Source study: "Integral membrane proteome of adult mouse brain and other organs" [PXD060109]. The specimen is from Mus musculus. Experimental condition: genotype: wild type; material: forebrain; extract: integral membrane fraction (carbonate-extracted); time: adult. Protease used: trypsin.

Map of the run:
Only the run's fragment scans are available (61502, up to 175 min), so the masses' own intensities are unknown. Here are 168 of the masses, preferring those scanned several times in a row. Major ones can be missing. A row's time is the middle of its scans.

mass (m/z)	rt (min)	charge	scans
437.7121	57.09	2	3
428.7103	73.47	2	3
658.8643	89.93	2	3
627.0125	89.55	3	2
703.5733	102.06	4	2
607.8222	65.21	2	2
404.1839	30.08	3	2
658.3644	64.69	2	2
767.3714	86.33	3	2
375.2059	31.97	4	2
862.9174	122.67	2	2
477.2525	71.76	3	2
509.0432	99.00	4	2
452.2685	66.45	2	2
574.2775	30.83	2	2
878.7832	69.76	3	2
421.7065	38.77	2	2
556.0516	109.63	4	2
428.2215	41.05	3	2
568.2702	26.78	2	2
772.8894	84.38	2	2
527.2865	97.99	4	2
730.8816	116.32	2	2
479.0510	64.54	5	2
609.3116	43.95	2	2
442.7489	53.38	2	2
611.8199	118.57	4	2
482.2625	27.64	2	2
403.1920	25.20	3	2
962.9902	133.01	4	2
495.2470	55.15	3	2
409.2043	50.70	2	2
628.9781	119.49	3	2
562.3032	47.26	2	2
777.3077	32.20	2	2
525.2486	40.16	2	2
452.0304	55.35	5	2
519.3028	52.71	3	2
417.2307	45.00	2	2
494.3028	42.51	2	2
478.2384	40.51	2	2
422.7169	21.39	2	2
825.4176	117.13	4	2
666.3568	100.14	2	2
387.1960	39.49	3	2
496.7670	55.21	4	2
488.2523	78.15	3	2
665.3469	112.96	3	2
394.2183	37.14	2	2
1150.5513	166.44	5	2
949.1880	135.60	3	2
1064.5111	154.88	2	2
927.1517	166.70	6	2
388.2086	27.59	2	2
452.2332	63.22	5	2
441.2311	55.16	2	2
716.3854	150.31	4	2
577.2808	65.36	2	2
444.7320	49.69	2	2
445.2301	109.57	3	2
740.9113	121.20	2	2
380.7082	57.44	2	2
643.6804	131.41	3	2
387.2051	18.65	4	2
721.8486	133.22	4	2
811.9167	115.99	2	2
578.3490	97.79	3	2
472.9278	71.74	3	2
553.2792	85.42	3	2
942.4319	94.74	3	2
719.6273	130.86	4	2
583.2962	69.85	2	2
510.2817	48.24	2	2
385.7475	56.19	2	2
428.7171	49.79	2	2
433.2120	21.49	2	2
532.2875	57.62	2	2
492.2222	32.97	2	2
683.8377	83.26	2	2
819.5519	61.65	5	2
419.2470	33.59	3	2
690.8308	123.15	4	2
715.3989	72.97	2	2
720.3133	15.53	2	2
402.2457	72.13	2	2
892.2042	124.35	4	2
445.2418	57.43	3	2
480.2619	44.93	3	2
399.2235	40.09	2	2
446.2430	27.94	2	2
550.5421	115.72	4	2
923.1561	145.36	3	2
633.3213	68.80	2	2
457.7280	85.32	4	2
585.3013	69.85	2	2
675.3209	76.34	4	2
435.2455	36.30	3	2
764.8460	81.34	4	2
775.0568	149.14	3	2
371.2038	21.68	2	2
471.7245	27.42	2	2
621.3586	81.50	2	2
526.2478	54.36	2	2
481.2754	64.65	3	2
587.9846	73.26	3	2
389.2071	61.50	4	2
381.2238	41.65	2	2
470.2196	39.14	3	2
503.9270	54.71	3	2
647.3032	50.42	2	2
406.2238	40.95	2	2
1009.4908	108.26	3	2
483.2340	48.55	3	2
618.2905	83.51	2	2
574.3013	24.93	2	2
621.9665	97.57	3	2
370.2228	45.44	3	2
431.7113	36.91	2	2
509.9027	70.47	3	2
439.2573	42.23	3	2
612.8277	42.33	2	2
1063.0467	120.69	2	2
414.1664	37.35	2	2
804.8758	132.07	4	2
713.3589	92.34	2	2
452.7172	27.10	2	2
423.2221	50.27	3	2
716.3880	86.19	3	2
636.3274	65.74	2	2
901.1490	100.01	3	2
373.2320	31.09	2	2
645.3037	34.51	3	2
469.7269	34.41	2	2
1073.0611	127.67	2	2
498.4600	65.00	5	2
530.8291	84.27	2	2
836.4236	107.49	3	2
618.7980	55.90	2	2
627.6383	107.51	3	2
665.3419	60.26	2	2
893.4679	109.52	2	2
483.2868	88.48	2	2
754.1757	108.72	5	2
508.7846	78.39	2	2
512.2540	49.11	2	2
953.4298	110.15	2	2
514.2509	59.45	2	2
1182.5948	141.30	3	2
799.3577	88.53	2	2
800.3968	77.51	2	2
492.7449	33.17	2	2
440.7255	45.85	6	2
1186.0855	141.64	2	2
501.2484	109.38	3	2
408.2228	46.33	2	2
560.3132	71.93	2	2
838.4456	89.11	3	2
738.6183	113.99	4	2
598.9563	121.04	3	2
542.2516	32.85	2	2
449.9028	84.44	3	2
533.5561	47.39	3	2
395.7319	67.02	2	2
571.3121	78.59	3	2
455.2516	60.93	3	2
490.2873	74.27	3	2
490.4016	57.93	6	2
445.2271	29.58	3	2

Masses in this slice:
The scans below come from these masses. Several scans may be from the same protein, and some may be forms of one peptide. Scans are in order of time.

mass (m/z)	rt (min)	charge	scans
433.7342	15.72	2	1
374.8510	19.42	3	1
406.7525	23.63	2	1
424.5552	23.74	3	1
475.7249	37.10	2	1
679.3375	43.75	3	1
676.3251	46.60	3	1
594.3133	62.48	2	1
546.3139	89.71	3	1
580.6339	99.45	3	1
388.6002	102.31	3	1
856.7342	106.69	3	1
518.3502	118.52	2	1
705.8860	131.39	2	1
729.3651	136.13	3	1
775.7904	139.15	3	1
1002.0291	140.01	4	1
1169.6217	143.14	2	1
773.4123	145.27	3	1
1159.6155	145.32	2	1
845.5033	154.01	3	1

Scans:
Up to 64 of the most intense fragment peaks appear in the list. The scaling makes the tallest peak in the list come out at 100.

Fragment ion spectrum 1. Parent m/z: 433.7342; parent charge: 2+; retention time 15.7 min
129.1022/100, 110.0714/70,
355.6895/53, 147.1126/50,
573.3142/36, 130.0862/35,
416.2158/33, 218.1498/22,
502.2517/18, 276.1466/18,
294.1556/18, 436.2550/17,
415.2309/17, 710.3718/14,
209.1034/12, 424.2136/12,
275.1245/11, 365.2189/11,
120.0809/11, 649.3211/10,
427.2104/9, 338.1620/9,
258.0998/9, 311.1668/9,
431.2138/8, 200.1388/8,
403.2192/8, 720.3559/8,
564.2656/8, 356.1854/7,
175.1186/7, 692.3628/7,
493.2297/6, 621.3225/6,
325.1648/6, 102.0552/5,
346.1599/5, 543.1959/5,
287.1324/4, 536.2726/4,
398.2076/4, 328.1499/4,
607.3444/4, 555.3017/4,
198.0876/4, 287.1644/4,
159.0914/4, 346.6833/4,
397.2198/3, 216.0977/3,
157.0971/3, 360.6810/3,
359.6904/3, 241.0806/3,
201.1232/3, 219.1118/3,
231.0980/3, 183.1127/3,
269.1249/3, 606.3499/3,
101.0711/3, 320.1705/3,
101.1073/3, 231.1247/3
Assignments:
147.1126 → y(1) +K
218.1498 → y(2) +A
365.2189 → y(3) +F
436.2550 → y(4) +A
573.3142 → y(5) +H
710.3718 → y(6) +H
355.6895 → y(6)^2
157.0971 → b(2) +GV
294.1556 → b(3) +H
431.2138 → b(4) +H
502.2517 → b(5) +A
649.3211 → b(6) +F
325.1648 → b(6)^2
720.3559 → b(7) +A
360.6810 → b(7)^2
130.0862 → y(1)-NH3
200.1388 → y(2)-H2O
201.1232 → y(2)-NH3
276.1466 → b(3)-H2O
129.1022 → a(2)
403.2192 → a(4)
621.3225 → a(6)
692.3628 → a(7)
209.1034 → internal HA
219.1118 → internal AF
275.1245 → internal HH
346.1599 → internal HHA
427.2104 → internal HAFA
493.2297 → internal HHAF
101.1073 → imm K
110.0714 → imm H
120.0809 → imm F
Top candidate: GVHHAFAK (99%)
From: Mitochondrial uncoupling protein 4 (Slc25a27, Q9D6D0)

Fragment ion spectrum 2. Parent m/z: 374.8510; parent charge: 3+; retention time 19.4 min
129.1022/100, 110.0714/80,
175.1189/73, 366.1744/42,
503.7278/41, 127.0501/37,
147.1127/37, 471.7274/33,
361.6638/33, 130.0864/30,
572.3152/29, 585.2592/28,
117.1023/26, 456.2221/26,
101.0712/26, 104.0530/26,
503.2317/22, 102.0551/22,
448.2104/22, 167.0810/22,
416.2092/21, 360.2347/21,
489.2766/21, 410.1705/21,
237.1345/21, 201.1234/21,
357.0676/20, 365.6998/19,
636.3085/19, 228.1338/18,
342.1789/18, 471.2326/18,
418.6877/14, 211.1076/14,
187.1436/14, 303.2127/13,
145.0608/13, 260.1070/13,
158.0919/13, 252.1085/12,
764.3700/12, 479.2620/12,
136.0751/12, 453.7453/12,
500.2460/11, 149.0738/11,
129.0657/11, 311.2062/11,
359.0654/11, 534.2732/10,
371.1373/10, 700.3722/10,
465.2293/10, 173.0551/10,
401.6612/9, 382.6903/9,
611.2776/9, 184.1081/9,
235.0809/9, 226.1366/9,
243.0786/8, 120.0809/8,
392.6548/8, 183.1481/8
Assignments:
175.1189 → y(1) +R
303.2127 → y(2) +K
360.2347 → y(3) +G
489.2766 → y(4) +E
636.3085 → y(5) +M[Oxidation]
764.3700 → y(6) +Q
382.6903 → y(6)^2
448.2104 → y(7)^2 +M
228.1338 → b(2) +VQ
158.0919 → y(1)-NH3
572.3152 → y(5)-CH4SO
700.3722 → y(6)-CH4SO
416.2092 → y(7)-CH4SO^2
503.2317 → y(8)-H2O^2
503.7278 → y(8)-NH3^2
211.1076 → b(2)-NH3
101.0712 → imm Q
102.0551 → imm E
104.0530 → imm M
Top candidate: VQMQM[Oxidation]EGKR (99%)
From: Mitochondrial uncoupling protein 4 (Slc25a27, Q9D6D0)

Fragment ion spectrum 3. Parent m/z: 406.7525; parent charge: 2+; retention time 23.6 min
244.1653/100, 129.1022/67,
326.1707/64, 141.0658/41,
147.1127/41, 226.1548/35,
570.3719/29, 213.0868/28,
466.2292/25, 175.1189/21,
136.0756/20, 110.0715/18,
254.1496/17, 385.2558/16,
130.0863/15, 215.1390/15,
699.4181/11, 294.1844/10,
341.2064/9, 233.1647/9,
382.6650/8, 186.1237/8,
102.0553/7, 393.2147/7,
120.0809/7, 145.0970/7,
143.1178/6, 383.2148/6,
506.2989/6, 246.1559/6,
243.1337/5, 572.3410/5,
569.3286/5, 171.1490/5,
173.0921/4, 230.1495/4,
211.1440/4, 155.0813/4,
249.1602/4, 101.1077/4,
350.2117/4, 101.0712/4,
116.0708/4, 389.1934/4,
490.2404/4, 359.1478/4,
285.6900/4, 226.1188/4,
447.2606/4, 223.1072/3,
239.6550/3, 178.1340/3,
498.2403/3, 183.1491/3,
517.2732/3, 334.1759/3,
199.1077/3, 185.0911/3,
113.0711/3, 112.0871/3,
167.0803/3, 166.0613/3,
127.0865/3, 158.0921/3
Assignments:
175.1189 → y(1) +R
385.2558 → y(3) +PL
570.3719 → y(5) +GK
285.6900 → y(5)^2
699.4181 → y(6) +E
350.2117 → y(6)^2
243.1337 → b(2) +LE
158.0921 → y(1)-NH3
341.2064 → y(6)-H2O^2
254.1496 → b(5)-H2O^2
215.1390 → a(2)
101.1077 → imm K
102.0553 → imm E
112.0871 → imm R-NH3
Top candidate: LEGKPLR (35%)
From: Mitochondrial uncoupling protein 4 (Slc25a27, Q9D6D0), if the peptide is right

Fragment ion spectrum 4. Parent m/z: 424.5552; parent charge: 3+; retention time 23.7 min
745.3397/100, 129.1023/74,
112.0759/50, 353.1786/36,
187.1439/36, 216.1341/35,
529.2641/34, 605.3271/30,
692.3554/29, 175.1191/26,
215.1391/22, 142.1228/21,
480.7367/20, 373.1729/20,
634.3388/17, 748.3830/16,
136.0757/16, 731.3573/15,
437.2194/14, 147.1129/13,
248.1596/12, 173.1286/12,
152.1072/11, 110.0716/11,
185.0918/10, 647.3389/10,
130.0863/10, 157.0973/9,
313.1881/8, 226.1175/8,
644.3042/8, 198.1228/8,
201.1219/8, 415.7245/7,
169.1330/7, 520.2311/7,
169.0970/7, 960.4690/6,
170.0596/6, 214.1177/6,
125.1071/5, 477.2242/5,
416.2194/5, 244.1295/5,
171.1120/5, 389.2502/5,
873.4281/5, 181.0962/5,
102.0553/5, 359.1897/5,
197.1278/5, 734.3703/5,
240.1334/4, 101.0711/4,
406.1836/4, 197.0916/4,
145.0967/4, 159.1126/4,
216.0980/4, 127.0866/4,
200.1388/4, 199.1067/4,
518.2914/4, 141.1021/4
Assignments:
175.1191 → y(1) +R
406.1836 → y(3) +C[Carbamidomethyl]A
520.2311 → y(4) +N
745.3397 → y(6) +PQ
373.1729 → y(6)^2
873.4281 → y(7) +K
437.2194 → y(7)^2
960.4690 → y(8) +S
480.7367 → y(8)^2
529.2641 → y(9)^2 +P
353.1786 → y(9)^3
215.1391 → b(2) +LT
197.1278 → b(2)-H2O
187.1439 → a(2)
313.1881 → internal PSK
101.0711 → imm Q
Top candidate: LTPSKPQNC[Carbamidomethyl]AR (99%)
From: Isoform 2 of Phospholipid phosphatase-related protein type 2 (Plppr2, Q8VCY8-2) (or a close relative)

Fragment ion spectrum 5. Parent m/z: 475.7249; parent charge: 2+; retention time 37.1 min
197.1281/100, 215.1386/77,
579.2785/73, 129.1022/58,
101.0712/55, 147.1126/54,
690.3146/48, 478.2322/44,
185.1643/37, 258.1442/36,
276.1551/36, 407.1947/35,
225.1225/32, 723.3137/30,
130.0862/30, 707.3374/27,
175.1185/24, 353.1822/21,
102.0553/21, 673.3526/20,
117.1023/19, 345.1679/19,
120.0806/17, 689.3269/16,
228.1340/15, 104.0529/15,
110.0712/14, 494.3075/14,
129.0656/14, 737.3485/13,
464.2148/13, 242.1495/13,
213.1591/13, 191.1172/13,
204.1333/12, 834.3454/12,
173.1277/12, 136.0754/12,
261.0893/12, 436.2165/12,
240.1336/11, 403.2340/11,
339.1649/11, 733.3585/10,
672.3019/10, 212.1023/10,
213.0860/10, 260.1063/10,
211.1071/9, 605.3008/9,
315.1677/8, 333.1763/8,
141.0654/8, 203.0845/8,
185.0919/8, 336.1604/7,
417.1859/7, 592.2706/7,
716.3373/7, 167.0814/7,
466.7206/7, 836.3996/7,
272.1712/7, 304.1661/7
Against scan 2, the neutral mass is about 172.10 Da lighter. Shared peaks include that scan's b(2). Moved by the same mass: scan 2's y(5) to 464.2148 (y(4) here), y(6) to 592.2706 (y(5) here).
Assignments:
147.1126 → y(1) +K
204.1333 → y(2) +G
333.1763 → y(3) +E
464.2148 → y(4) +M
592.2706 → y(5) +Q
723.3137 → y(6) +M
228.1340 → b(2) +VQ
129.1022 → y(1)-H2O
130.0862 → y(1)-NH3
315.1677 → y(3)-H2O
834.3454 → y(7)-NH3
417.1859 → y(7)-H2O^2
211.1071 → b(2)-NH3
466.7206 → p-H2O^2
101.0712 → imm Q
102.0553 → imm E
104.0529 → imm M
Top candidate: VQMQMEGK (99%)
From: Mitochondrial uncoupling protein 4 (Slc25a27, Q9D6D0)
Likely also present: ELQTAMEK (2+), giving y(2) 276.1551, y(3) 407.1947, y(4) 478.2322, y(5) 579.2785, y(6) 707.3374

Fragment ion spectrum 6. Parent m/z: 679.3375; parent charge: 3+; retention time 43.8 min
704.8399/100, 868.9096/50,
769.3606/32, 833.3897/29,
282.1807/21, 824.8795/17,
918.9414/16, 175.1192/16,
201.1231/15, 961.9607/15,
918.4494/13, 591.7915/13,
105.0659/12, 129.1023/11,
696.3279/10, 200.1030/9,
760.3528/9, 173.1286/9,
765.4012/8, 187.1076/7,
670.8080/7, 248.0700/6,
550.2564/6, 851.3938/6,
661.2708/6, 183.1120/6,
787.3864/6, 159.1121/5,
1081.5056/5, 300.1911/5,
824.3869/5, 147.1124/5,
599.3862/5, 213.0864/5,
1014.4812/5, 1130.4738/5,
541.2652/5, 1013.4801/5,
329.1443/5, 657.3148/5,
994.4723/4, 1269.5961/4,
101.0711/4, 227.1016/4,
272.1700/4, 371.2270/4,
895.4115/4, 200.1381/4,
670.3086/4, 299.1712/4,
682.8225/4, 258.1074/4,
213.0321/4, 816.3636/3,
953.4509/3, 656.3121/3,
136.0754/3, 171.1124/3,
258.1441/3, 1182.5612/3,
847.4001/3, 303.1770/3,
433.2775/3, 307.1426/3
Assignments:
175.1192 → y(1) +R
765.4012 → y(7)
541.2652 → y(9)^2 +C[Carbamidomethyl]R
591.7915 → y(10)^2 +T
656.3121 → y(11)^2 +E
704.8399 → y(12)^2 +P
769.3606 → y(13)^2 +E
833.3897 → y(14)^2 +Q
868.9096 → y(15)^2 +A
918.4494 → y(16)^2 +V
961.9607 → y(17)^2 +S
201.1231 → b(2) +LS
300.1911 → b(3) +V
371.2270 → b(4) +A
847.4001 → b(15)^2
696.3279 → y(12)-NH3^2
760.3528 → y(13)-H2O^2
824.3869 → y(14)-H2O^2
824.8795 → y(14)-NH3^2
953.4509 → y(17)-NH3^2
183.1120 → b(2)-H2O
282.1807 → b(3)-H2O
173.1286 → a(2)
159.1121 → internal SV-CO
171.1124 → internal VA
187.1076 → internal SV
200.1030 → internal AQ
227.1016 → internal EP
258.1074 → internal QE
258.1441 → internal SVA
299.1712 → internal VAQ
329.1443 → internal AQE
101.0711 → imm Q
Top candidate: LSVAQEPETC[Carbamidomethyl]RPHSTPAR (99%)
From: Isoform 2 of Phospholipid phosphatase-related protein type 2 (Plppr2, Q8VCY8-2) (or a close relative)

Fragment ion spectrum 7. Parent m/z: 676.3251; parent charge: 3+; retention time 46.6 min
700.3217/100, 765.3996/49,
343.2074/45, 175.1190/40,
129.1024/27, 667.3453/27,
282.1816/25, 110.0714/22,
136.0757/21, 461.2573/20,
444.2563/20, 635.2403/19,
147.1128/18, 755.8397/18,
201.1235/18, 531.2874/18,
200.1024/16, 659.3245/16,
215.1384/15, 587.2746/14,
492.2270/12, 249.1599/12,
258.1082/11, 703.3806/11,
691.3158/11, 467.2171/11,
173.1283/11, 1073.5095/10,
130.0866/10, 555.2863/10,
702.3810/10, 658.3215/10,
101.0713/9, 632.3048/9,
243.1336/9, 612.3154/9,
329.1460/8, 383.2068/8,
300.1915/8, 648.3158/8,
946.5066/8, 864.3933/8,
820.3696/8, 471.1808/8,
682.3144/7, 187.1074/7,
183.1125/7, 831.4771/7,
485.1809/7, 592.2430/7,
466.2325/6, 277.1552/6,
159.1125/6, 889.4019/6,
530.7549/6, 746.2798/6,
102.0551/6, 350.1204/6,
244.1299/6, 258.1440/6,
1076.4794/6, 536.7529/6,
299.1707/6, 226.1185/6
Against scan 6, this peptide measures about 9.04 Da lighter. Shared peaks include that scan's b(2), b(3), y(1) and y(7). Shifted by that mass, divided by the ion's charge: scan 6's y(9)^2 to 536.7529, y(10)^2 to 587.2746, y(12)^2 to 700.3217, y(15)^2 to 864.3933.
Assignments:
175.1190 → y(1) +R
343.2074 → y(3) +PA
444.2563 → y(4) +T
531.2874 → y(5) +S
765.3996 → y(7) +PH
383.2068 → y(7)^2
461.2573 → y(8)^2 +R
536.7529 → y(9)^2 +C[Trioxidation]
587.2746 → y(10)^2 +T
700.3217 → y(12)^2 +PE
864.3933 → y(15)^2 +AQE
201.1235 → b(2) +LS
300.1915 → b(3) +V
691.3158 → y(12)-H2O^2
755.8397 → y(13)-H2O^2
183.1125 → b(2)-H2O
282.1816 → b(3)-H2O
173.1283 → a(2)
159.1125 → internal SV-CO
187.1074 → internal SV
200.1024 → internal AQ
258.1082 → internal QE
258.1440 → internal SVA
299.1707 → internal VAQ
329.1460 → internal AQE
635.2403 → internal PETC[Trioxidation]R
101.0713 → imm Q
102.0551 → imm E
110.0714 → imm H
Top candidate: LSVAQEPETC[Trioxidation]RPHSTPAR (90%)
From: Isoform 2 of Phospholipid phosphatase-related protein type 2 (Plppr2, Q8VCY8-2) (or a close relative)

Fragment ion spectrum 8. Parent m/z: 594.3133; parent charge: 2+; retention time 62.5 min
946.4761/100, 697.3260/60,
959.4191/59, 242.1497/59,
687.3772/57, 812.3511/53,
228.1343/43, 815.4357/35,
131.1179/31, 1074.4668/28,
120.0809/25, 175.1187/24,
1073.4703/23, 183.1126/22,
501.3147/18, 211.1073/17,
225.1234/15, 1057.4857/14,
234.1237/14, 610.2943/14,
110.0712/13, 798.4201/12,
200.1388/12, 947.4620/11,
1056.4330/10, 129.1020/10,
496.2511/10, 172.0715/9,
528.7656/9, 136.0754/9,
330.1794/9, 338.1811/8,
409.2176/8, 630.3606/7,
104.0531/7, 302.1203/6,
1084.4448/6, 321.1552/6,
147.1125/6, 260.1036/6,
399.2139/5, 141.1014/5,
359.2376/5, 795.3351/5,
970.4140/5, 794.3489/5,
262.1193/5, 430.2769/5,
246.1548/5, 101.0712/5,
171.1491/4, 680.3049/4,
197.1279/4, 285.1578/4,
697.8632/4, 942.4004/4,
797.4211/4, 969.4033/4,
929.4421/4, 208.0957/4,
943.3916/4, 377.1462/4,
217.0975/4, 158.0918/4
Assignments:
175.1187 → y(1) +R
246.1548 → y(2) +A
359.2376 → y(3) +L
430.2769 → y(4) +A
501.3147 → y(5) +A
630.3606 → y(6) +E
687.3772 → y(7) +G
815.4357 → y(8) +Q
946.4761 → y(9) +M
242.1497 → b(2) +LQ
158.0918 → y(1)-NH3
797.4211 → y(8)-H2O
399.2139 → y(8)-H2O^2
929.4421 → y(9)-NH3
528.7656 → y(10)-H2O^2
225.1234 → b(2)-NH3
260.1036 → internal QM
101.0712 → imm Q
104.0531 → imm M
Top candidate: LQMQGEAALAR (50%); or LQMQGEAAIAR (50%)
Leucine and isoleucine cannot be told apart here.
From: Mitochondrial uncoupling protein 4 (Slc25a27, Q9D6D0)
Likely also present: INFDSNSAYR (2+), giving b(2) 228.1343, y(2) 338.1811, y(3) 409.2176, y(4) 496.2511, y(5) 610.2943, y(6) 697.3260, y(7) 812.3511, y(8) 959.4191, y(9) 1073.4703

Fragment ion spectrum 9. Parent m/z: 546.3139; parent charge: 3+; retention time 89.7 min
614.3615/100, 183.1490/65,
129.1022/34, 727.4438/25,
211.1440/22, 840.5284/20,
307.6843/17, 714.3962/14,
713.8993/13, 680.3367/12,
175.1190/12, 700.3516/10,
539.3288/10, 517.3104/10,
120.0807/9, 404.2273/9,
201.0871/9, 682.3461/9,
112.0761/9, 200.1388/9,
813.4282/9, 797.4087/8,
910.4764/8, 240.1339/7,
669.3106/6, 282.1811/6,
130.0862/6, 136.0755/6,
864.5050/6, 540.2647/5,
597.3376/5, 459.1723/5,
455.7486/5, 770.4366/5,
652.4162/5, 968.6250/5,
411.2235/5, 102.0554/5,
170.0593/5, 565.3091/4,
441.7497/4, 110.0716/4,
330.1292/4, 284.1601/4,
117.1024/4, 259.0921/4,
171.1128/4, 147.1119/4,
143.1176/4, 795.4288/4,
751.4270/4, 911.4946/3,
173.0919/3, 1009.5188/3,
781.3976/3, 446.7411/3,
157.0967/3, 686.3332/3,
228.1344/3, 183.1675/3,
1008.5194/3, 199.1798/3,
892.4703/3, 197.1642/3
Assignments:
175.1190 → y(1) +R
404.2273 → y(3) +TQ
517.3104 → y(4) +L
614.3615 → y(5) +P
307.6843 → y(5)^2
727.4438 → y(6) +L
840.5284 → y(7) +L
968.6250 → y(8) +K
713.8993 → y(12)^2
770.4366 → y(13)^2 +I
211.1440 → b(2) +PI
282.1811 → b(3) +A
411.2235 → b(4) +E
540.2647 → b(5) +E
669.3106 → b(6) +E
797.4087 → b(7) +K
910.4764 → b(8) +L
455.7486 → b(8)^2
597.3376 → y(5)-NH3
892.4703 → b(8)-H2O
446.7411 → b(8)-H2O^2
183.1490 → a(2)
173.0919 → internal AE-CO
201.0871 → internal AE
259.0921 → internal EE
330.1292 → internal AEE
459.1723 → internal AEEE
102.0554 → imm E
714.3962 → y(12)^2 iso1
Top candidate: PIAEEEKLLPLTQR (99%)
From: Mitochondrial uncoupling protein 4 (Slc25a27, Q9D6D0)

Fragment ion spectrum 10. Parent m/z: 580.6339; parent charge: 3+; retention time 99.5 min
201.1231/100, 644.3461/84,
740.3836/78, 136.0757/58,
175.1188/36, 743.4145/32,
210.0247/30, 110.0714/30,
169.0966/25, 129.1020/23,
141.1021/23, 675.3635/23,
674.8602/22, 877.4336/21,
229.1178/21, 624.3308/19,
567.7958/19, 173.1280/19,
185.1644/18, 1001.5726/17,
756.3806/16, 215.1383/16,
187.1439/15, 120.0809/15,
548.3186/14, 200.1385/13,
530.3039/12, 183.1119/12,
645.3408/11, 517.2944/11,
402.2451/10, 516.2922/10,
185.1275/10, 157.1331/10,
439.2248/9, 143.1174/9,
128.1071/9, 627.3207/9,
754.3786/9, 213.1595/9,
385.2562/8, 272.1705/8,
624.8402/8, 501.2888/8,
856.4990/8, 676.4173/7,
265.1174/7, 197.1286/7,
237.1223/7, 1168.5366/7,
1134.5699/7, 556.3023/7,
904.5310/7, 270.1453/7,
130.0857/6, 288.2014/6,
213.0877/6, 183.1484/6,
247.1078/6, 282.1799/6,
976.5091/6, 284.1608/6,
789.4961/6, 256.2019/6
Assignments:
175.1188 → y(1) +R
556.3023 → y(4) +PFH
740.3836 → y(6) +PS
877.4336 → y(7) +H
439.2248 → y(7)^2
1134.5699 → y(10) +SGL
567.7958 → y(10)^2
624.3308 → y(11)^2 +L
674.8602 → y(12)^2 +T
756.3806 → y(13)^2 +Y
229.1178 → b(2) +DL
201.1231 → a(2)
187.1439 → internal TL-CO
197.1286 → internal TL-H2O
215.1383 → internal TL
237.1223 → internal YT-CO
247.1078 → internal YT-H2O
265.1174 → internal YT
110.0714 → imm H
120.0809 → imm F
136.0757 → imm Y
675.3635 → y(12)^2 iso1
Top candidate: DLYTLSGLHPSPFHR (99%)
From: Isoform 2 of Phospholipid phosphatase-related protein type 2 (Plppr2, Q8VCY8-2) (or a close relative)

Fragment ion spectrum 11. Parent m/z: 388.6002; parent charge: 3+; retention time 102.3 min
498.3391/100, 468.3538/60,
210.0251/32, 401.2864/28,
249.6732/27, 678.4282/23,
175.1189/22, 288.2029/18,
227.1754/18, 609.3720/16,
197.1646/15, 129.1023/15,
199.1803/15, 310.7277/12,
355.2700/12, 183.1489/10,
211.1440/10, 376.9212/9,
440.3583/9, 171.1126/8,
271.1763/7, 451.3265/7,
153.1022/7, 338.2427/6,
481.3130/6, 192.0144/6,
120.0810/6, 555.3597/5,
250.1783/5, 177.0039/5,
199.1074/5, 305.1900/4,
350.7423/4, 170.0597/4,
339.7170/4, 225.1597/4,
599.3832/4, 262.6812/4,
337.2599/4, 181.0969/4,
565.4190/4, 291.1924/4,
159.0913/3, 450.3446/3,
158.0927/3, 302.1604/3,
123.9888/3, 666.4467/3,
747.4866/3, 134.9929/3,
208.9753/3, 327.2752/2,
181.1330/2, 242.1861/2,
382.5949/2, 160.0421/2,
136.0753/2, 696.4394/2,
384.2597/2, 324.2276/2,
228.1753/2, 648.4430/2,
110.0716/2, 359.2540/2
Assignments:
175.1189 → y(1) +R
288.2029 → y(2) +L
401.2864 → y(3) +L
498.3391 → y(4) +P
249.6732 → y(4)^2
599.3832 → y(5) +T
696.4394 → y(6) +P
242.1861 → b(2) +KL
355.2700 → b(3) +L
468.3538 → b(4) +L
158.0927 → y(1)-NH3
271.1763 → y(2)-NH3
384.2597 → y(3)-NH3
481.3130 → y(4)-NH3
291.1924 → y(5)-H2O^2
678.4282 → y(6)-H2O
339.7170 → y(6)-H2O^2
225.1597 → b(2)-NH3
337.2599 → b(3)-H2O
338.2427 → b(3)-NH3
450.3446 → b(4)-H2O
451.3265 → b(4)-NH3
648.4430 → b(6)-H2O
327.2752 → a(3)
440.3583 → a(4)
382.5949 → p-H2O^3
171.1126 → internal PT-CO
181.0969 → internal PT-H2O
183.1489 → internal LP-CO
199.1074 → internal PT
199.1803 → internal LL-CO
211.1440 → internal LP
227.1754 → internal LL
324.2276 → internal LLP
Top candidate: KLLLPTPLLR (99%)
From: Isoform 2 of Phospholipid phosphatase-related protein type 2 (Plppr2, Q8VCY8-2) (or a close relative)

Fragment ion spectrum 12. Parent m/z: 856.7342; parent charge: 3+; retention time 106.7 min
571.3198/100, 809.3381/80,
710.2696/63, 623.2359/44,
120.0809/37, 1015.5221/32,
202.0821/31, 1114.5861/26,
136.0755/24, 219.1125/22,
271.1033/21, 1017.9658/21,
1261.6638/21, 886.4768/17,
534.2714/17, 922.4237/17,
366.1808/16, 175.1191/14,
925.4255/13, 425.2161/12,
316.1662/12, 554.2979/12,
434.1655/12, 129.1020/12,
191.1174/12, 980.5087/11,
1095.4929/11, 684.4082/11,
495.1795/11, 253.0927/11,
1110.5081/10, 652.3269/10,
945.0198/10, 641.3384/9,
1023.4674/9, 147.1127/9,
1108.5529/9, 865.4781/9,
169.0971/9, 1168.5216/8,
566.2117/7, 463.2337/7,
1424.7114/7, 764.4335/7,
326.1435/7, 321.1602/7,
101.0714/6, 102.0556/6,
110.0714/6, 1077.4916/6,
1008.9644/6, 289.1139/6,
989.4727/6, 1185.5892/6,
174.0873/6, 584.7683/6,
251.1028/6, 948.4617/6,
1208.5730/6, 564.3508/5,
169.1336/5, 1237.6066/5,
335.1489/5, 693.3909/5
Assignments:
175.1191 → y(1) +R
335.1489 → y(2) +C[Carbamidomethyl]
495.1795 → y(3) +C[Carbamidomethyl]
566.2117 → y(4) +A
623.2359 → y(5) +G
710.2696 → y(6) +S
809.3381 → y(7) +V
922.4237 → y(8) +I
1023.4674 → y(9) +T
1110.5081 → y(10) +S
1017.9658 → y(20)^2
219.1125 → b(2) +AF
366.1808 → b(3) +F
463.2337 → b(4) +P
534.2714 → b(5) +A
989.4727 → b(10)
1185.5892 → b(12) +PV
1008.9644 → y(20)-H2O^2
191.1174 → a(2)
169.0971 → internal PA
316.1662 → internal FPA
102.0556 → imm E
120.0809 → imm F
Top candidate: AFFPAPPSSSPVSGESTIVSGAC[Carbamidomethyl]C[Carbamidomethyl]R (99%)
From: Isoform 2 of Phospholipid phosphatase-related protein type 2 (Plppr2, Q8VCY8-2) (or a close relative)

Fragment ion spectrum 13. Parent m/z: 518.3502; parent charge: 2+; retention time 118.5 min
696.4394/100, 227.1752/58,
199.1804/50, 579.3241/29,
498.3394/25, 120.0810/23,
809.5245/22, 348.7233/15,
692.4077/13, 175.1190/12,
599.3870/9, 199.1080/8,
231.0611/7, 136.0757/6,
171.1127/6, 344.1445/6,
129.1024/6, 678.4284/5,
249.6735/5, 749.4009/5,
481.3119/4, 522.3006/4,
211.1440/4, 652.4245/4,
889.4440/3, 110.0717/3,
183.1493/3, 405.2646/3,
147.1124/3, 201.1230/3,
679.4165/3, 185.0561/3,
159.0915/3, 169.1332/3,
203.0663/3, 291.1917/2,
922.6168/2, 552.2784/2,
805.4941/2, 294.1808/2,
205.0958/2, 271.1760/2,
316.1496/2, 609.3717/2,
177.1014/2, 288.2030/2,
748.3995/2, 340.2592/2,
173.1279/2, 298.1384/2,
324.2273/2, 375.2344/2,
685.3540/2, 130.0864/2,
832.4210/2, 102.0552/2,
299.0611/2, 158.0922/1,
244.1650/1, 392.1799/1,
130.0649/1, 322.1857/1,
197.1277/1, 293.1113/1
Against scan 11, the neutral mass is about 128.09 Da lighter. Shared peaks include that scan's y(1), y(2), y(4), y(4)^2, y(5) and y(6). Moved by the same mass: scan 11's b(3) to 227.1752 (b(2) here), b(4) to 340.2592 (b(3) here).
Assignments:
175.1190 → y(1) +R
288.2030 → y(2) +L
498.3394 → y(4) +PL
249.6735 → y(4)^2
599.3870 → y(5) +T
696.4394 → y(6) +P
348.7233 → y(6)^2
809.5245 → y(7) +L
405.2646 → y(7)^2
227.1752 → b(2) +LL
340.2592 → b(3) +L
158.0922 → y(1)-NH3
271.1760 → y(2)-NH3
481.3119 → y(4)-NH3
291.1917 → y(5)-H2O^2
678.4284 → y(6)-H2O
679.4165 → y(6)-NH3
199.1804 → a(2)
171.1127 → internal PT-CO
183.1493 → internal LP-CO
199.1080 → internal PT
211.1440 → internal LP
324.2273 → internal LLP
Top candidate: LLLPTPLLR (99%)
From: Isoform 2 of Phospholipid phosphatase-related protein type 2 (Plppr2, Q8VCY8-2) (or a close relative)

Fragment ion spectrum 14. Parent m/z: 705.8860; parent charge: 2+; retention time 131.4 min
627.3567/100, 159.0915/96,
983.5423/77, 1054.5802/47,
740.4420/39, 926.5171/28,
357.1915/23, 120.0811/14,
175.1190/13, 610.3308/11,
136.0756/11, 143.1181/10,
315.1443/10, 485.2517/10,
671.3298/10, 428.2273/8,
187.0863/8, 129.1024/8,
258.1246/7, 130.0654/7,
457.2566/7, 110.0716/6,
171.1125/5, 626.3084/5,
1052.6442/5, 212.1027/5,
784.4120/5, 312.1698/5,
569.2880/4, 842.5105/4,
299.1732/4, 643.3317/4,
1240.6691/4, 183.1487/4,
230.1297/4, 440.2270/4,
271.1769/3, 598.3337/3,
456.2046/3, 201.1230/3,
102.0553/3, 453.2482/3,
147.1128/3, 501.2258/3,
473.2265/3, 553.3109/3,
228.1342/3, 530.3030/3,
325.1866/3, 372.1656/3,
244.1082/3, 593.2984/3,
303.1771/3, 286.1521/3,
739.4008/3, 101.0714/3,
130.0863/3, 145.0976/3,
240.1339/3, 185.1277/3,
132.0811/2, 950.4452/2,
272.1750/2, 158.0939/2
Assignments:
175.1190 → y(1) +R
303.1771 → y(2) +Q
530.3030 → y(4) +NI
627.3567 → y(5) +P
740.4420 → y(6) +I
926.5171 → y(7) +W
983.5423 → y(8) +G
1054.5802 → y(9) +A
1240.6691 → y(10) +W
171.1125 → b(2) +GL
357.1915 → b(3) +W
428.2273 → b(4) +A
485.2517 → b(5) +G
671.3298 → b(6) +W
784.4120 → b(7) +I
158.0939 → y(1)-NH3
286.1521 → y(2)-NH3
610.3308 → y(5)-NH3
143.1181 → a(2)
457.2566 → a(5)
643.3317 → a(6)
212.1027 → internal PN
228.1342 → internal NI
230.1297 → internal WA-CO
244.1082 → internal GW
258.1246 → internal WA
315.1443 → internal WAG
325.1866 → internal IPN
453.2482 → internal PNIQ
501.2258 → internal WAGW
101.0714 → imm Q
159.0915 → imm W
Top candidate: GLWAGWIPNIQR (99%)
From: Mitochondrial uncoupling protein 4 (Slc25a27, Q9D6D0)

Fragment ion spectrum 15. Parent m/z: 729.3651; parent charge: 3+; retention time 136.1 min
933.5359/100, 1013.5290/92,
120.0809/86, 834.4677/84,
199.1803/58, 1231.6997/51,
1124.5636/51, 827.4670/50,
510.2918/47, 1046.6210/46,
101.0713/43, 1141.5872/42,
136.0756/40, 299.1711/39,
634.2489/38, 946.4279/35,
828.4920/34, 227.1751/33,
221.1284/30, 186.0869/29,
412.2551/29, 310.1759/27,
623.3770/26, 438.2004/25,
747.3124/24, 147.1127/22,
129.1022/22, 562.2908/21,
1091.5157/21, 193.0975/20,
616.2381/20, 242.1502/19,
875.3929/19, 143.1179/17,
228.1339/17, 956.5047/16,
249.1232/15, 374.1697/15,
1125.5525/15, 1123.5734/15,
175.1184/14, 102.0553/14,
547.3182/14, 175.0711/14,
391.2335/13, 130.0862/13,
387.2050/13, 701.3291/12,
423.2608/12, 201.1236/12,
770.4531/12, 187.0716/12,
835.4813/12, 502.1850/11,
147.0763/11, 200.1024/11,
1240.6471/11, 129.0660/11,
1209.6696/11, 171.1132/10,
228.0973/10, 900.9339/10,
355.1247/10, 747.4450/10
Assignments:
147.1127 → y(1) +K
310.1759 → y(2) +Y
423.2608 → y(3) +L
510.2918 → y(4) +S
623.3770 → y(5) +L
827.4670 → y(7) +GF
956.5047 → y(8) +E
1013.5290 → y(9) +G
1141.5872 → y(10) +Q
1240.6471 → y(11) +V
175.0711 → b(2) +SS
634.2489 → b(6)
875.3929 → b(8) +IQ
946.4279 → b(9) +A
129.1022 → y(1)-H2O
130.0862 → y(1)-NH3
1123.5734 → y(10)-H2O
1124.5636 → y(10)-NH3
562.2908 → y(10)-H2O^2
228.0973 → b(3)-H2O
616.2381 → b(6)-H2O
147.0763 → a(2)
143.1179 → internal AV-CO
171.1132 → internal AV
186.0869 → internal QG
187.0716 → internal AD
199.1803 → internal LI-CO
200.1024 → internal QA
201.1236 → internal LS
227.1751 → internal LI
228.1339 → internal VQ
242.1502 → internal IQ
299.1711 → internal QAV
387.2050 → internal C[Carbamidomethyl]LI
412.2551 → internal IQAV
101.0713 → imm Q
102.0553 → imm E
120.0809 → imm F
136.0756 → imm Y
Top candidate: SSADC[Carbamidomethyl]LIQAVQGEGFLSLYK (99%)
From: Mitochondrial uncoupling protein 4 (Slc25a27, Q9D6D0)

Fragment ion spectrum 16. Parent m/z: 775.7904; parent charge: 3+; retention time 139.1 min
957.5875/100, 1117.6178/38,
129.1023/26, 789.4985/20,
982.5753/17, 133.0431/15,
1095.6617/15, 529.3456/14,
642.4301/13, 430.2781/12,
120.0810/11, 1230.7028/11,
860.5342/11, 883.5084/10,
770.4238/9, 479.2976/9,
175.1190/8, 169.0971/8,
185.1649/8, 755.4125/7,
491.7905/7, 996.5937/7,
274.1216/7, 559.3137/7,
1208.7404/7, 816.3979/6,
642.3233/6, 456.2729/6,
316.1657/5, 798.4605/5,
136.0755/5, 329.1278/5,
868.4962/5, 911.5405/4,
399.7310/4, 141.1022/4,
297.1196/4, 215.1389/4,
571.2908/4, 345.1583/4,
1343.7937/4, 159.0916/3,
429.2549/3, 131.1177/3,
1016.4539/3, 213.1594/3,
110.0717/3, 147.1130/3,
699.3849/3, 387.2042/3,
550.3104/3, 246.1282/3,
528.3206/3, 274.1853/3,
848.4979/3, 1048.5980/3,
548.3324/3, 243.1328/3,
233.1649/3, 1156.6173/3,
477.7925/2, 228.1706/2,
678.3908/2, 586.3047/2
Assignments:
175.1190 → y(1) +R
274.1853 → y(2) +V
430.2781 → y(4) +GV
529.3456 → y(5) +V
642.4301 → y(6) +L
789.4985 → y(7) +F
860.5342 → y(8) +A
957.5875 → y(9) +P
479.2976 → y(9)^2
1117.6178 → y(10) +C[Carbamidomethyl]
559.3137 → y(10)^2
1230.7028 → y(11) +L
1343.7937 → y(12) +L
213.1594 → b(2) +LV
798.4605 → b(7)
399.7310 → b(7)^2
911.5405 → b(8) +L
456.2729 → b(8)^2
982.5753 → b(9) +A
491.7905 → b(9)^2
1095.6617 → b(10) +L
548.3324 → b(10)^2
1208.7404 → b(11) +L
1048.5980 → y(19)-NH3^2
185.1649 → a(2)
141.1022 → internal PA-CO
169.0971 → internal PA
228.1706 → internal VK
246.1282 → internal LC[Carbamidomethyl]-CO
274.1216 → internal LC[Carbamidomethyl]
316.1657 → internal PAF
329.1278 → internal C[Carbamidomethyl]PA
345.1583 → internal C[Carbamidomethyl]LA
387.2042 → internal LC[Carbamidomethyl]L
528.3206 → internal PAFLV
571.2908 → internal PSLC[Carbamidomethyl]L
642.3233 → internal PSLC[Carbamidomethyl]LA
120.0810 → imm F
133.0431 → imm C(cam)
Top candidate: LVKPSLC[Carbamidomethyl]LALLC[Carbamidomethyl]PAFLVGVVR (99%)
From: Isoform 2 of Phospholipid phosphatase-related protein type 2 (Plppr2, Q8VCY8-2) (or a close relative)

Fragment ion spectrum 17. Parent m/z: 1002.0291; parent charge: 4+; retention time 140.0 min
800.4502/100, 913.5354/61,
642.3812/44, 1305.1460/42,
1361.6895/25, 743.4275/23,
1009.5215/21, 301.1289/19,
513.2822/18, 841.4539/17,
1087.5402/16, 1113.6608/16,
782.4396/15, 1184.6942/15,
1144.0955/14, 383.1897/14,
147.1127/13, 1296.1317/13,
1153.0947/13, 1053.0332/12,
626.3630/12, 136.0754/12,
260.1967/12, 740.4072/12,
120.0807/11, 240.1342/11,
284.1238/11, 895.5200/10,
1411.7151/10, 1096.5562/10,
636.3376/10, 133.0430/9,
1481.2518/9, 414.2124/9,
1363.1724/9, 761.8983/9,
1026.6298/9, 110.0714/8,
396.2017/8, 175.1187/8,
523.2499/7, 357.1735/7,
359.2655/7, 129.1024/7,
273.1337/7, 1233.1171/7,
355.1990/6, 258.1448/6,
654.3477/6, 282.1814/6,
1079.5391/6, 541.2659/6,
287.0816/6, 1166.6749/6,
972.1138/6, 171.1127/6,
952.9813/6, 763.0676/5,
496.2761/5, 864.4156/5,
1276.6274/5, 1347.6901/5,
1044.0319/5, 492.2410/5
Assignments:
147.1127 → y(1) +K
260.1967 → y(2) +I
359.2655 → y(3) +V
642.3812 → y(6) +PAD
743.4275 → y(7) +T
800.4502 → y(8) +G
913.5354 → y(9) +L
1026.6298 → y(10) +I
1113.6608 → y(11) +S
1184.6942 → y(12) +A
301.1289 → b(2) +HY
414.2124 → b(3) +L
513.2822 → b(4) +V
626.3630 → b(5) +L
740.4072 → b(6) +N
841.4539 → b(7) +T
761.8983 → b(13)^2
952.9813 → b(17)^2
1009.5215 → b(18)^2 +L
1053.0332 → b(19)^2 +S
1096.5562 → b(20)^2 +S
1153.0947 → b(21)^2 +L
1233.1171 → b(22)^2 +C[Carbamidomethyl]
1276.6274 → b(23)^2 +S
1305.1460 → b(24)^2 +G
1361.6895 → b(25)^2 +L
129.1024 → y(1)-H2O
782.4396 → y(8)-H2O
895.5200 → y(9)-H2O
1166.6749 → y(12)-H2O
396.2017 → b(3)-H2O
1044.0319 → b(19)-H2O^2
1087.5402 → b(20)-H2O^2
1144.0955 → b(21)-H2O^2
1296.1317 → b(24)-H2O^2
1481.2518 → b(28)-H2O^2
273.1337 → a(2)
171.1127 → internal GL
240.1342 → internal GLS-H2O
258.1448 → internal GLS
284.1238 → internal PAD
383.1897 → internal PADV
496.2761 → internal PADVI
110.0714 → imm H
133.0430 → imm C(cam)
136.0754 → imm Y
Top candidate: HYLVLNTPLEDNISTHGLSSLC[Carbamidomethyl]SGLVASILGTPADVIK (99%)
From: Mitochondrial uncoupling protein 4 (Slc25a27, Q9D6D0)

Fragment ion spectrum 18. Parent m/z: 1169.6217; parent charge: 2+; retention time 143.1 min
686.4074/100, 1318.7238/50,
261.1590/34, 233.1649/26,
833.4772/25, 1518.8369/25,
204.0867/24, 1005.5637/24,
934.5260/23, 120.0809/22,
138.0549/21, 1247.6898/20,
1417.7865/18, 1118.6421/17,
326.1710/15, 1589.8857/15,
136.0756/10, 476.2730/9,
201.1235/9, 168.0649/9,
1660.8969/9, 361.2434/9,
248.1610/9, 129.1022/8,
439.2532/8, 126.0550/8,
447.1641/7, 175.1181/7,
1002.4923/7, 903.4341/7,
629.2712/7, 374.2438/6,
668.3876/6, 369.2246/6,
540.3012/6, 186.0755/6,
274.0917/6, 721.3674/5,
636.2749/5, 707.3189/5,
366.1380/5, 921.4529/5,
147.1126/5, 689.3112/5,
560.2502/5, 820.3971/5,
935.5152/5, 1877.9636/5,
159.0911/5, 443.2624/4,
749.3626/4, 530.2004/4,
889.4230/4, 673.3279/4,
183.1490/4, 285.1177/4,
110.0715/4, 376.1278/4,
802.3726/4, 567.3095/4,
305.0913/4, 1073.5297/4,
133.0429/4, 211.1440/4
Assignments:
147.1126 → y(1) +K
248.1610 → y(2) +T
361.2434 → y(3) +L
476.2730 → y(4) +D
686.4074 → y(6) +PL
833.4772 → y(7) +F
934.5260 → y(8) +T
1005.5637 → y(9) +A
1118.6421 → y(10) +L
1247.6898 → y(11) +E
1318.7238 → y(12) +A
1417.7865 → y(13) +V
1518.8369 → y(14) +T
1589.8857 → y(15) +A
1660.8969 → y(16) +A
1877.9636 → y(18) +GC[Carbamidomethyl]
261.1590 → b(2) +FL
374.2438 → b(3) +L
749.3626 → b(7)
820.3971 → b(8) +A
921.4529 → b(9) +T
129.1022 → y(1)-H2O
668.3876 → y(6)-H2O
443.2624 → b(4)-H2O
903.4341 → b(9)-H2O
1073.5297 → b(11)-H2O
233.1649 → a(2)
721.3674 → a(7)
183.1490 → internal PL-CO
201.1235 → internal LS
211.1440 → internal PL
305.0913 → internal SGC[Carbamidomethyl]
326.1710 → internal PLD
376.1278 → internal SGC[Carbamidomethyl]A
439.2532 → internal PLDL
540.3012 → internal PLDLT
120.0809 → imm F
133.0429 → imm C(cam)
Top candidate: FLLSGC[Carbamidomethyl]AATVAELATFPLDLTK (99%)
From: Mitochondrial uncoupling protein 4 (Slc25a27, Q9D6D0)

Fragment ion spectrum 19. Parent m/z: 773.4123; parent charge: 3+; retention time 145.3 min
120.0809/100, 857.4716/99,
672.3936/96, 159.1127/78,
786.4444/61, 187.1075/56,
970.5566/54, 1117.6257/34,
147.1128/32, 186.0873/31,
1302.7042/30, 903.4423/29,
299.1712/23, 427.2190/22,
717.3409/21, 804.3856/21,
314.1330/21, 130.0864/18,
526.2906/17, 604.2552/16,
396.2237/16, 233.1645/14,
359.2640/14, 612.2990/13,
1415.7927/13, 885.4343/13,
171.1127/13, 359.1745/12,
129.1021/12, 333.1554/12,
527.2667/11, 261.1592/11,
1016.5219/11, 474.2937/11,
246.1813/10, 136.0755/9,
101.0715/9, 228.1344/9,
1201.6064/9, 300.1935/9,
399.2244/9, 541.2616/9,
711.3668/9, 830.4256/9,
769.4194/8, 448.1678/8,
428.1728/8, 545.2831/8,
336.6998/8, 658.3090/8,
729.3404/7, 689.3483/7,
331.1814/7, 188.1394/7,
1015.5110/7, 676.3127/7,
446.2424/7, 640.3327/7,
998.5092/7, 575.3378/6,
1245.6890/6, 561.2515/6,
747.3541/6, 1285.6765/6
Assignments:
147.1128 → y(1) +K
246.1813 → y(2) +V
359.2640 → y(3) +L
474.2937 → y(4) +D
575.3378 → y(5) +T
672.3936 → y(6) +P
336.6998 → y(6)^2
786.4444 → y(7) +N
857.4716 → y(8) +A
970.5566 → y(9) +L
1117.6257 → y(10) +F
1245.6890 → y(11) +Q
1302.7042 → y(12) +G
1415.7927 → y(13) +I
187.1075 → b(2) +SV
300.1935 → b(3) +I
676.3127 → b(7)
747.3541 → b(8) +A
903.4423 → b(10) +GV
1016.5219 → b(11) +I
1201.6064 → b(13) +GQ
129.1021 → y(1)-H2O
130.0864 → y(1)-NH3
1285.6765 → y(12)-NH3
396.2237 → b(5)-H2O
527.2667 → b(6)-H2O
658.3090 → b(7)-H2O
729.3404 → b(8)-H2O
885.4343 → b(10)-H2O
998.5092 → b(11)-H2O
159.1127 → a(2)
171.1127 → internal IG
186.0873 → internal GQ
228.1344 → internal IGG
233.1645 → internal FL-CO
261.1592 → internal FL
299.1712 → internal IGQ
314.1330 → internal PTD
333.1554 → internal GQF
359.1745 → internal IGGM
427.2190 → internal PTDL
446.2424 → internal IGQF
526.2906 → internal PTDLV
101.0715 → imm Q
120.0809 → imm F
Top candidate: SVIGGMMAGVIGQFLANPTDLVK (99%)
From: Mitochondrial uncoupling protein 4 (Slc25a27, Q9D6D0)

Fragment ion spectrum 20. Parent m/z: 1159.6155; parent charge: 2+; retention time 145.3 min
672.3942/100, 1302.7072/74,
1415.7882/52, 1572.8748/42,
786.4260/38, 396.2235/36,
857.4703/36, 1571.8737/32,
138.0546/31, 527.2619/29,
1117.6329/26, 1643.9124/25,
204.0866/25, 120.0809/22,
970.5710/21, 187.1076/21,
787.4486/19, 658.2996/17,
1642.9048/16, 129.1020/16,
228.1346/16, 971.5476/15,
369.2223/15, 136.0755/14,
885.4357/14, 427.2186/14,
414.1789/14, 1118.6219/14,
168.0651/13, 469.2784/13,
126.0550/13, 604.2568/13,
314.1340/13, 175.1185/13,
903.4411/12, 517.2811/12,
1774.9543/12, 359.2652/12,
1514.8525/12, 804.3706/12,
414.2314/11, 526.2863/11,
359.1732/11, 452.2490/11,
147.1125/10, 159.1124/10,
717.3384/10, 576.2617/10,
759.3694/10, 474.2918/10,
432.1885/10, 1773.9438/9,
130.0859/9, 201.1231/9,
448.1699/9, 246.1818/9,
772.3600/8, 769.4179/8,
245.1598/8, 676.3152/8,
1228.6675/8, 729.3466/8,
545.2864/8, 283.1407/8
Same neutral mass as scan 19, at another charge and at about the same time. Shared peaks include that scan's y(4), y(6), y(7), y(8), y(9), y(10), y(12) and y(13).
Assignments:
147.1125 → y(1) +K
246.1818 → y(2) +V
359.2652 → y(3) +L
474.2918 → y(4) +D
672.3942 → y(6) +PT
786.4260 → y(7) +N
857.4703 → y(8) +A
970.5710 → y(9) +L
1117.6329 → y(10) +F
1302.7072 → y(12) +GQ
1415.7882 → y(13) +I
1514.8525 → y(14) +V
1571.8737 → y(15) +G
1642.9048 → y(16) +A
1773.9438 → y(17) +M
187.1076 → b(2) +SV
414.2314 → b(5) +IGG
676.3152 → b(7) +MM
804.3706 → b(9) +AG
903.4411 → b(10) +V
129.1020 → y(1)-H2O
130.0859 → y(1)-NH3
769.4179 → y(7)-NH3
1228.6675 → y(11)-NH3
396.2235 → b(5)-H2O
527.2619 → b(6)-H2O
658.2996 → b(7)-H2O
729.3466 → b(8)-H2O
885.4357 → b(10)-H2O
159.1124 → a(2)
228.1346 → internal IGG
283.1407 → internal ANP
314.1340 → internal PTD
359.1732 → internal IGGM
427.2186 → internal PTDL
526.2863 → internal PTDLV
120.0809 → imm F
1572.8748 → y(15) iso1
1643.9124 → y(16) iso1
1774.9543 → y(17) iso1
Top candidate: SVIGGMMAGVIGQFLANPTDLVK (99%)
From: Mitochondrial uncoupling protein 4 (Slc25a27, Q9D6D0)

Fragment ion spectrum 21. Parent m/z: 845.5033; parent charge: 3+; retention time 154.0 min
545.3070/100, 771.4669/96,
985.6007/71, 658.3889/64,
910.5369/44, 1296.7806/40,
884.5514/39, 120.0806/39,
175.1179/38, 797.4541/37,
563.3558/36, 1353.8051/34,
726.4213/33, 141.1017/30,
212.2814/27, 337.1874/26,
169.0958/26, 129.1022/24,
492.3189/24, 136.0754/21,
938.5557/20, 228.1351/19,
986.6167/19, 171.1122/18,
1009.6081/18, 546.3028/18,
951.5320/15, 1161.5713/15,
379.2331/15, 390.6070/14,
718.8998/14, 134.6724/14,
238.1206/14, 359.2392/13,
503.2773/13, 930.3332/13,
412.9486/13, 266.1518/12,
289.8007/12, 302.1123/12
Assignments:
175.1179 → y(1) +R
359.2392 → y(3) +LA
545.3070 → y(5) +GE
658.3889 → y(6) +L
771.4669 → y(7) +L
884.5514 → y(8) +I
985.6007 → y(9) +T
1296.7806 → y(12) +PTL
1353.8051 → y(13) +G
169.0958 → b(2) +AP
266.1518 → b(3) +P
337.1874 → b(4) +A
563.3558 → b(6) +LI
726.4213 → b(7) +Y
797.4541 → b(8) +A
910.5369 → b(9) +L
1009.6081 → b(10) +V
141.1017 → a(2)
171.1122 → internal LG
379.2331 → internal PPAL
492.3189 → internal PPALI
136.0754 → imm Y
Top candidate: APPALIYALVTAGPTLTILLGELAR (99%)
From: Isoform 2 of Phospholipid phosphatase-related protein type 2 (Plppr2, Q8VCY8-2) (or a close relative)

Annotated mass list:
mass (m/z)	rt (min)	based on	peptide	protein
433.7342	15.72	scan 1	GVHHAFAK	Slc25a27
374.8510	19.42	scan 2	VQMQM[Oxidation]EGKR	Slc25a27
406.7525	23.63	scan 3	LEGKPLR (only a guess)	Slc25a27, if the peptide is right
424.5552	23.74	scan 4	LTPSKPQNC[Carbamidomethyl]AR	Plppr2 (or a close relative)
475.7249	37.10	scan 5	VQMQMEGK	Slc25a27
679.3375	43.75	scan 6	LSVAQEPETC[Carbamidomethyl]RPHSTPAR	Plppr2 (or a close relative)
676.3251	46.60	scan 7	LSVAQEPETC[Trioxidation]RPHSTPAR	Plppr2 (or a close relative)
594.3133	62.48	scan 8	LQMQGEAALAR (I or L uncertain)	Slc25a27
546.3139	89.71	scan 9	PIAEEEKLLPLTQR	Slc25a27
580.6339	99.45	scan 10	DLYTLSGLHPSPFHR	Plppr2 (or a close relative)
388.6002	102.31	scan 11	KLLLPTPLLR	Plppr2 (or a close relative)
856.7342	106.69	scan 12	AFFPAPPSSSPVSGESTIVSGAC[Carbamidomethyl]C[Carbamidomethyl]R	Plppr2 (or a close relative)
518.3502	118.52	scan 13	LLLPTPLLR	Plppr2 (or a close relative)
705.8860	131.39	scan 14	GLWAGWIPNIQR	Slc25a27
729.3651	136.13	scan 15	SSADC[Carbamidomethyl]LIQAVQGEGFLSLYK	Slc25a27
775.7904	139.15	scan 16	LVKPSLC[Carbamidomethyl]LALLC[Carbamidomethyl]PAFLVGVVR	Plppr2 (or a close relative)
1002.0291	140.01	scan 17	HYLVLNTPLEDNISTHGLSSLC[Carbamidomethyl]SGLVASILGTPADVIK	Slc25a27
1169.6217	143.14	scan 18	FLLSGC[Carbamidomethyl]AATVAELATFPLDLTK	Slc25a27
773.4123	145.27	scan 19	SVIGGMMAGVIGQFLANPTDLVK	Slc25a27
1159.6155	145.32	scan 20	SVIGGMMAGVIGQFLANPTDLVK	Slc25a27
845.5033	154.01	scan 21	APPALIYALVTAGPTLTILLGELAR	Plppr2 (or a close relative)

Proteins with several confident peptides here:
- Scans 1, 2, 5, 8, 9, 14, 15, 17, 18, 19 and 20: 10 peptides of Mitochondrial uncoupling protein 4 (Slc25a27, Q9D6D0). These scans cover residues 2-15, 22-43, 46-56, 129-160, 171-178, 187-198, 215-252 and 271-290 of its 322 residues. Scan 3 may belong here too.
- Scans 4, 6, 7, 10, 11, 12, 13, 16 and 21: 8 peptides of Isoform 2 of Phospholipid phosphatase-related protein type 2 (Plppr2, Q8VCY8-2). These scans cover residues 69-118, 235-255, 317-345 and 413-437 of its 452 residues. Each could also come from a close relative.